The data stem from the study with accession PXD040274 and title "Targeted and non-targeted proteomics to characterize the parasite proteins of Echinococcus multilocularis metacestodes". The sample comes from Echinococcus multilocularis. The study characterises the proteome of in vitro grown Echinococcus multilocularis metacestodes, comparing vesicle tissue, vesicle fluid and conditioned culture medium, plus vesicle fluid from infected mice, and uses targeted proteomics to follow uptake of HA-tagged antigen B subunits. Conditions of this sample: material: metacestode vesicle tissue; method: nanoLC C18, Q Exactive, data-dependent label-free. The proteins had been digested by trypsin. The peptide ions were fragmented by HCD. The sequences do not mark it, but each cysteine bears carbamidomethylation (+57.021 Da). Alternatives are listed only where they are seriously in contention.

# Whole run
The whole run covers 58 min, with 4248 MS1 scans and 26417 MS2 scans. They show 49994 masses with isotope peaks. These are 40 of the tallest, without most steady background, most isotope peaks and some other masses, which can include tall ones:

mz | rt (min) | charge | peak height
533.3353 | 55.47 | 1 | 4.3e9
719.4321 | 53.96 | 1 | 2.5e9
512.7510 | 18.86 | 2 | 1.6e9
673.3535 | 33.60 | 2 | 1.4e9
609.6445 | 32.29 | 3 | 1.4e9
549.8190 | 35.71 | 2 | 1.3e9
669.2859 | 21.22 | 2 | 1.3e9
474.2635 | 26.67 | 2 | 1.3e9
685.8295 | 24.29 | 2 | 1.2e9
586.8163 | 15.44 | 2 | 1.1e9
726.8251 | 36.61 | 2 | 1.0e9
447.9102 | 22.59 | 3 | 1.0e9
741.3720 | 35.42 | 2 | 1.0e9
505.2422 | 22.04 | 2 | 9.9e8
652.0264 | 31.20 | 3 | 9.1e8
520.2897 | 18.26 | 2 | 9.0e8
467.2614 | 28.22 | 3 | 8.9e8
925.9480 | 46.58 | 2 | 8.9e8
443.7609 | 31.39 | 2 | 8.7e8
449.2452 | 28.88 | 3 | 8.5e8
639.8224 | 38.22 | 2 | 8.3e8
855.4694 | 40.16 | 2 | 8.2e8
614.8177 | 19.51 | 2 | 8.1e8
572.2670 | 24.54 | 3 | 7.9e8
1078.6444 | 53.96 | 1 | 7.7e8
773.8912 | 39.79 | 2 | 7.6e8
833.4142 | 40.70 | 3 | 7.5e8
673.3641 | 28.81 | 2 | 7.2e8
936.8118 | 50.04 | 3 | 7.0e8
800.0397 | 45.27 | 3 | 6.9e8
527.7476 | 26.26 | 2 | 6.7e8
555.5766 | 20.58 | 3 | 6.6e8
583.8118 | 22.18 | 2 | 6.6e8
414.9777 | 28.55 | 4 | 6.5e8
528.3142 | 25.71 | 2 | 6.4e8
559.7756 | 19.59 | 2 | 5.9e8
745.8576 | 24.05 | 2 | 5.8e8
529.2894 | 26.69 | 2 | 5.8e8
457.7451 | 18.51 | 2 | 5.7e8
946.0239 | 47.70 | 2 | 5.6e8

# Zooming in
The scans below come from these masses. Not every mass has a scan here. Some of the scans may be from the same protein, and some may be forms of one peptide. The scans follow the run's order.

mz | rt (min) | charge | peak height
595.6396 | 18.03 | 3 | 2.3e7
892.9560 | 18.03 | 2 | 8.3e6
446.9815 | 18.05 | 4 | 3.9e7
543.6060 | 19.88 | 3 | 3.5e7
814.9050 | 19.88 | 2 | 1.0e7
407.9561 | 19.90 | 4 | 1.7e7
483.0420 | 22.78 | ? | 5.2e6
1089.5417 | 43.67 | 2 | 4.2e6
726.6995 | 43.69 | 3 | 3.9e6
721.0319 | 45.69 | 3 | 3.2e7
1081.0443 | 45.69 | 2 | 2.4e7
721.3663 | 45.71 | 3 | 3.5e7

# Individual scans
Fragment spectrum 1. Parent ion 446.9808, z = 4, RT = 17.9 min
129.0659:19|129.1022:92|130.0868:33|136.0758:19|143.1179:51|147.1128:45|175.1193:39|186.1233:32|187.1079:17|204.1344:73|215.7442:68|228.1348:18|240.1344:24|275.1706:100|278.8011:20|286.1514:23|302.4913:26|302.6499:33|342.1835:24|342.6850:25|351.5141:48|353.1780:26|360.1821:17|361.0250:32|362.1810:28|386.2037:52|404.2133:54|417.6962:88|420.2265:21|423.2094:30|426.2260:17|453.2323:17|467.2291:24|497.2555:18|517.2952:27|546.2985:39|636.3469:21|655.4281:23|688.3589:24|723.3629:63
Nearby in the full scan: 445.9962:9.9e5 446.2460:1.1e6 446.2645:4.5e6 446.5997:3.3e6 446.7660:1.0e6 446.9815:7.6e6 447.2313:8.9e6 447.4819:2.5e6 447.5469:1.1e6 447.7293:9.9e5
Peptide call: REHGKDVQFGNIEAGK, probability 99%
Source protein: T-complex protein 1 subunit gamma (EmuJ_000872100, A0A068YCU0)
Marked peaks: y1+ +K at 147.1128, y2+ +G at 204.1344, y3+ +A at 275.1706, y4+ +E at 404.2133, y5+ +I at 517.2952, y7+ +GN at 688.3589, b2+ +RE at 286.1514, b3+ +H at 423.2094, b6+ +GKD at 723.3629, b6++ at 362.1810, y1-H2O+ at 129.1022, y1-NH3+ at 130.0868, y2-H2O+ at 186.1233, y2-NH3+ at 187.1079, y4-H2O+ at 386.2037, b6-H2O++ at 353.1780, b8-NH3++ at 467.2291, AG internal at 129.0659, VQ internal at 228.1348

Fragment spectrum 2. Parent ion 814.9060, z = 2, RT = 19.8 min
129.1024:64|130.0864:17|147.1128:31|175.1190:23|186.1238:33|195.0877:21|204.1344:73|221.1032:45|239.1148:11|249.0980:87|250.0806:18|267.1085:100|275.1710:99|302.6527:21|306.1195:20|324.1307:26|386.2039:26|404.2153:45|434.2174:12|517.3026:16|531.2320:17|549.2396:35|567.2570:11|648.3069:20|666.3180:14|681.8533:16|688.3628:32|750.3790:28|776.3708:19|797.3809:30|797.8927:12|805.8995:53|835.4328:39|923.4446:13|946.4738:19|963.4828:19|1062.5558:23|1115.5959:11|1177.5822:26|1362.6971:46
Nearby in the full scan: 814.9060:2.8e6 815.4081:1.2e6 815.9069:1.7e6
Relative to scan 1, this peptide measures about 156.10 Da lighter. Recurring here: that scan's y1+, y2+, y3+, y4+, y5+ and y7+. Shifted by that mass: scan 1's b3+ to 267.1085 (b2+ here), b6+ to 567.2570 (b5+ here).
Peptide call: EHGKDVQFGNIEAGK, probability 99%
Source protein: T-complex protein 1 subunit gamma (EmuJ_000872100, A0A068YCU0)
Marked peaks: y1+ +K at 147.1128, y2+ +G at 204.1344, y3+ +A at 275.1710, y4+ +E at 404.2153, y5+ +I at 517.3026, y7+ +GN at 688.3628, y8+ +F at 835.4328, y9+ +Q at 963.4828, y10+ +V at 1062.5558, y11+ +D at 1177.5822, y13+ +GK at 1362.6971, y13++ at 681.8533, y14++ +H at 750.3790, b2+ +EH at 267.1085, b3+ +G at 324.1307, b5+ +KD at 567.2570, b6+ +V at 666.3180, y1-H2O+ at 129.1024, y1-NH3+ at 130.0864, y2-H2O+ at 186.1238, y4-H2O+ at 386.2039, y9-NH3+ at 946.4738, b2-H2O+ at 249.0980, b3-H2O+ at 306.1195, b4-H2O+ at 434.2174, b5-H2O+ at 549.2396, b6-H2O+ at 648.3069, b7-H2O+ at 776.3708, b8-H2O+ at 923.4446, a2+ at 239.1148, p-H2O++ at 805.8995, HG internal at 195.0877

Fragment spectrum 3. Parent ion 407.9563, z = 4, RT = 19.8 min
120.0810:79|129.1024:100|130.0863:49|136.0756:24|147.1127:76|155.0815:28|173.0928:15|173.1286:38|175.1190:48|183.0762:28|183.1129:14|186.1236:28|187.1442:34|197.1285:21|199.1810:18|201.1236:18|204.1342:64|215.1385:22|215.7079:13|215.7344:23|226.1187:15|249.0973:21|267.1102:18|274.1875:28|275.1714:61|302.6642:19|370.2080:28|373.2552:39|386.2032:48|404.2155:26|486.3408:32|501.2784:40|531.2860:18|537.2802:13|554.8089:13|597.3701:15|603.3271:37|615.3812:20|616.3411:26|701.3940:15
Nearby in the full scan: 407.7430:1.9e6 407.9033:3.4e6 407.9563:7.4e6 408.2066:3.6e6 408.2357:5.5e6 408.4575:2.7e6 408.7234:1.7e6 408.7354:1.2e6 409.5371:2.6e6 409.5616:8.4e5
The same neutral mass as scan 2, in a different charge state and at about the same time. Shared peaks include scan 2's b2+, y1+, y2+, y3+ and y4+.
Peptide call: EHGKDVQFGNIEAGK, probability 90%
Source protein: T-complex protein 1 subunit gamma (EmuJ_000872100, A0A068YCU0)
Marked peaks: y1+ +K at 147.1127, y2+ +G at 204.1342, y3+ +A at 275.1714, y4+ +E at 404.2155, b2+ +EH at 267.1102, y1-H2O+ at 129.1024, y1-NH3+ at 130.0863, y2-H2O+ at 186.1236, y4-H2O+ at 386.2032, b2-H2O+ at 249.0973, imm(F) at 120.0810

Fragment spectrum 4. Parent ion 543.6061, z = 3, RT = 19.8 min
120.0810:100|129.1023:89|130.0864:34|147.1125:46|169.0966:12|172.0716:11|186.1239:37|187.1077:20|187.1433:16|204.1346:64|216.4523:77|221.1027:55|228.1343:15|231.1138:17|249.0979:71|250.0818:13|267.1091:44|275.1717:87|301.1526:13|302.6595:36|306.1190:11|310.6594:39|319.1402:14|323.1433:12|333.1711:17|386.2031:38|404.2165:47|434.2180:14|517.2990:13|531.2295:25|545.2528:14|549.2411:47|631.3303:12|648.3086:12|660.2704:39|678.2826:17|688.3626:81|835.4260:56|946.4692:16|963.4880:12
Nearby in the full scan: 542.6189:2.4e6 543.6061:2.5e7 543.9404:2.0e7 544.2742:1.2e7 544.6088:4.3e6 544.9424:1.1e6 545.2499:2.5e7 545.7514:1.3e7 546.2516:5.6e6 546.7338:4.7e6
The same neutral mass as scan 3, at another charge and at about the same time. Shared peaks include that scan's b2+, y1+, y2+, y3+ and y4+.
Peptide call: EHGKDVQFGNIEAGK, probability 99%
Source protein: T-complex protein 1 subunit gamma (EmuJ_000872100, A0A068YCU0)
Marked peaks: y1+ +K at 147.1125, y2+ +G at 204.1346, y3+ +A at 275.1717, y4+ +E at 404.2165, y5+ +I at 517.2990, y7+ +GN at 688.3626, y8+ +F at 835.4260, y9+ +Q at 963.4880, b2+ +EH at 267.1091, y1-H2O+ at 129.1023, y1-NH3+ at 130.0864, y2-H2O+ at 186.1239, y2-NH3+ at 187.1077, y4-H2O+ at 386.2031, y9-NH3+ at 946.4692, b2-H2O+ at 249.0979, b3-H2O+ at 306.1190, b4-H2O+ at 434.2180, b5-H2O+ at 549.2411, b6-H2O+ at 648.3086, GN internal at 172.0716, VQ internal at 228.1343, GKD internal at 301.1526, FGN internal at 319.1402, imm(F) at 120.0810

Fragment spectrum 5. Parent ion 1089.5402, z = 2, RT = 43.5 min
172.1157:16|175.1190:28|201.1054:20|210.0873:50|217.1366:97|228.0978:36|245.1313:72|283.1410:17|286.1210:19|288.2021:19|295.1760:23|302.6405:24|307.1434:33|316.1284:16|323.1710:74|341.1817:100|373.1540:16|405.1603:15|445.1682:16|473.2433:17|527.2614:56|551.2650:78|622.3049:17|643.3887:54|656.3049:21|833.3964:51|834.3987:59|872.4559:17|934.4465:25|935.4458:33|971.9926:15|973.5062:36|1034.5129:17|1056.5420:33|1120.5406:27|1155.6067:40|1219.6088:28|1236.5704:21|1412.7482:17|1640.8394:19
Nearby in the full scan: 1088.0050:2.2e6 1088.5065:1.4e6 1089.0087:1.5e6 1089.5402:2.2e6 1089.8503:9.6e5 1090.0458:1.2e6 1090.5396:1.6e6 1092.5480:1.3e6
Peptide call: MLLDPMGSIVM(ox)TNDGNAILR at M+1, probability 90%
Source protein: T-complex protein 1 subunit gamma (EmuJ_000872100, A0A068YCU0)
Marked peaks: y1+ +R at 175.1190, y2+ +L at 288.2021, y6+ at 643.3887, y8+ +ND at 872.4559, y9+ +T at 973.5062, y10+ +M(ox) at 1120.5406, y11+ +V at 1219.6088, b2+ +ML at 245.1313, b4+ +LD at 473.2433, y10-CH4SO+ at 1056.5420, y11-CH4SO+ at 1155.6067, y14-CH4SO+ at 1412.7482, y16-CH4SO+ at 1640.8394, a2+ at 217.1366, PMG internal at 286.1210, PMGS internal at 373.1540

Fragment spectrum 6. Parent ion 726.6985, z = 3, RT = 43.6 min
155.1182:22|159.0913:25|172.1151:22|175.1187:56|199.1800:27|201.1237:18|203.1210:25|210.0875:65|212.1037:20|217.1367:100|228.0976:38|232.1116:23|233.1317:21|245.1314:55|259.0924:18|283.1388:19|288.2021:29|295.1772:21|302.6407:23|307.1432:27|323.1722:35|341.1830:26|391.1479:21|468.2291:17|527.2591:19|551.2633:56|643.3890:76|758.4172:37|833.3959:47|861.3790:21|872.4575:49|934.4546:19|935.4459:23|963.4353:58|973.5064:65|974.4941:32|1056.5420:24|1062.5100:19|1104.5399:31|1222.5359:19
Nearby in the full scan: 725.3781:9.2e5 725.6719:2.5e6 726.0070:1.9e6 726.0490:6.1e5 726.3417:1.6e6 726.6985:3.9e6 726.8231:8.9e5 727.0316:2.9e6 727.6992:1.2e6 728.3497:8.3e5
Peptide call: MLLDPM(ox)GSIVMTNDGNAILR at M+1, probability 85%
Source protein: T-complex protein 1 subunit gamma (EmuJ_000872100, A0A068YCU0)
Marked peaks: y1+ +R at 175.1187, y2+ +L at 288.2021, y6+ at 643.3890, y7+ +D at 758.4172, y8+ +N at 872.4575, y9+ +T at 973.5064, y10+ +M at 1104.5399, b2+ +ML at 245.1314, b8+ at 861.3790, a2+ at 217.1367

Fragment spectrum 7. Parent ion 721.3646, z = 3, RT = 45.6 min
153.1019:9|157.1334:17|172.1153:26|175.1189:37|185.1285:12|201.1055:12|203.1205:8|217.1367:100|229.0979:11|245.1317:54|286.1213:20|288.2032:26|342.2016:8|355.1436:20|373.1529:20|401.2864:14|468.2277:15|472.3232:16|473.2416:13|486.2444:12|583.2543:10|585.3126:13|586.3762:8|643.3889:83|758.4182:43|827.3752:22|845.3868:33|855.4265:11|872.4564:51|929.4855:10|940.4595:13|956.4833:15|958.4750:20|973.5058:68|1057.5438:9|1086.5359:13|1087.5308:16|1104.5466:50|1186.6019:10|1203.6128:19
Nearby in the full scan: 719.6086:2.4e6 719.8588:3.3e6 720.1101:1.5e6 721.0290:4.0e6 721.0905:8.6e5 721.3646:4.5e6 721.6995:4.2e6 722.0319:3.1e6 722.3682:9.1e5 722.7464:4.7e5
Peptide call: MLLDPMGSIVMTNDGNAILR at M+1, probability 99%
Source protein: T-complex protein 1 subunit gamma (EmuJ_000872100, A0A068YCU0)
Marked peaks: y1+ +R at 175.1189, y2+ +L at 288.2032, y3+ +I at 401.2864, y4+ +A at 472.3232, y6+ +GN at 643.3889, y7+ +D at 758.4182, y8+ +N at 872.4564, y9+ +T at 973.5058, y10+ +M at 1104.5466, y11+ +V at 1203.6128, b2+ +ML at 245.1317, b4+ +LD at 473.2416, b8+ at 845.3868, b9+ +I at 958.4750, b10+ +V at 1057.5438, y8-NH3+ at 855.4265, y9-NH3+ at 956.4833, y10-H2O+ at 1086.5359, y10-NH3+ at 1087.5308, b8-H2O+ at 827.3752, b9-H2O+ at 940.4595, a2+ at 217.1367, AI-CO internal at 157.1334, AI internal at 185.1285, PMG internal at 286.1213, LLD internal at 342.2016, PMGS internal at 373.1529

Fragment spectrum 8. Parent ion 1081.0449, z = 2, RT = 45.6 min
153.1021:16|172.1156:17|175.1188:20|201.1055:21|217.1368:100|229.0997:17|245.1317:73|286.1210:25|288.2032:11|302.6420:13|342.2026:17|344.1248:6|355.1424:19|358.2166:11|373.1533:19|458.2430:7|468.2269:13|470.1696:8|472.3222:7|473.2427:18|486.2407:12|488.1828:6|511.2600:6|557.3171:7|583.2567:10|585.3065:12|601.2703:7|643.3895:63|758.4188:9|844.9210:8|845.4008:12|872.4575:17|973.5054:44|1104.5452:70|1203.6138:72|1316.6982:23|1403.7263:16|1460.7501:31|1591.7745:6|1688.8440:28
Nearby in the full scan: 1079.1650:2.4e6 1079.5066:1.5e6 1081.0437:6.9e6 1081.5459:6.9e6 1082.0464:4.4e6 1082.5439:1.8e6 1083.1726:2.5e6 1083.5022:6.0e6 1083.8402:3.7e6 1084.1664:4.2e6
Peptide call: MLLDPMGSIVMTNDGNAILR, probability 99%
Source protein: T-complex protein 1 subunit gamma (EmuJ_000872100, A0A068YCU0)
Marked peaks: y1+ +R at 175.1188, y2+ +L at 288.2032, y4+ +AI at 472.3222, y6+ +GN at 643.3895, y7+ +D at 758.4188, y8+ +N at 872.4575, y9+ +T at 973.5054, y10+ +M at 1104.5452, y11+ +V at 1203.6138, y12+ +I at 1316.6982, y13+ +S at 1403.7263, y14+ +G at 1460.7501, y16+ +PM at 1688.8440, y16++ at 844.9210, b2+ +ML at 245.1317, b3+ +L at 358.2166, b4+ +D at 473.2427, a2+ at 217.1368, PM-CO internal at 201.1055, PM internal at 229.0997, PMG internal at 286.1210, LLD internal at 342.2026, DPM internal at 344.1248, PMGS internal at 373.1533, PMGSI internal at 486.2407, PMGSIV internal at 585.3065

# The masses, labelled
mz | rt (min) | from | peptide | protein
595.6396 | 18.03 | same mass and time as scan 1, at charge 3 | REHGKDVQFGNIEAGK | T-complex protein 1 subunit gamma (A0A068YCU0)
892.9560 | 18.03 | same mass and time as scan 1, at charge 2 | REHGKDVQFGNIEAGK | T-complex protein 1 subunit gamma (A0A068YCU0)
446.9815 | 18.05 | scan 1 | REHGKDVQFGNIEAGK | T-complex protein 1 subunit gamma (A0A068YCU0)
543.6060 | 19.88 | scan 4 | EHGKDVQFGNIEAGK | T-complex protein 1 subunit gamma (A0A068YCU0)
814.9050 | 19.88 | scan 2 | EHGKDVQFGNIEAGK | T-complex protein 1 subunit gamma (A0A068YCU0)
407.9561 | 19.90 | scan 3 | EHGKDVQFGNIEAGK | T-complex protein 1 subunit gamma (A0A068YCU0)
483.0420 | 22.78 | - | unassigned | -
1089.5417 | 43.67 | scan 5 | MLLDPMGSIVM(ox)TNDGNAILR at M+1 | T-complex protein 1 subunit gamma (A0A068YCU0)
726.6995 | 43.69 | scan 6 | MLLDPM(ox)GSIVMTNDGNAILR at M+1 | T-complex protein 1 subunit gamma (A0A068YCU0)
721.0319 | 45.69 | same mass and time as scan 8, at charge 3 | MLLDPMGSIVMTNDGNAILR | T-complex protein 1 subunit gamma (A0A068YCU0)
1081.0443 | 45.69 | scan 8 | MLLDPMGSIVMTNDGNAILR | T-complex protein 1 subunit gamma (A0A068YCU0)
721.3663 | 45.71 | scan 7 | MLLDPMGSIVMTNDGNAILR at M+1 | T-complex protein 1 subunit gamma (A0A068YCU0)

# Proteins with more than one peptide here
- Scans 1, 2, 3, 4, 5, 6, 7 and 8: 3 peptides of T-complex protein 1 subunit gamma (EmuJ_000872100, A0A068YCU0). These scans cover residues 15-30 and 48-67 of its 539 residues.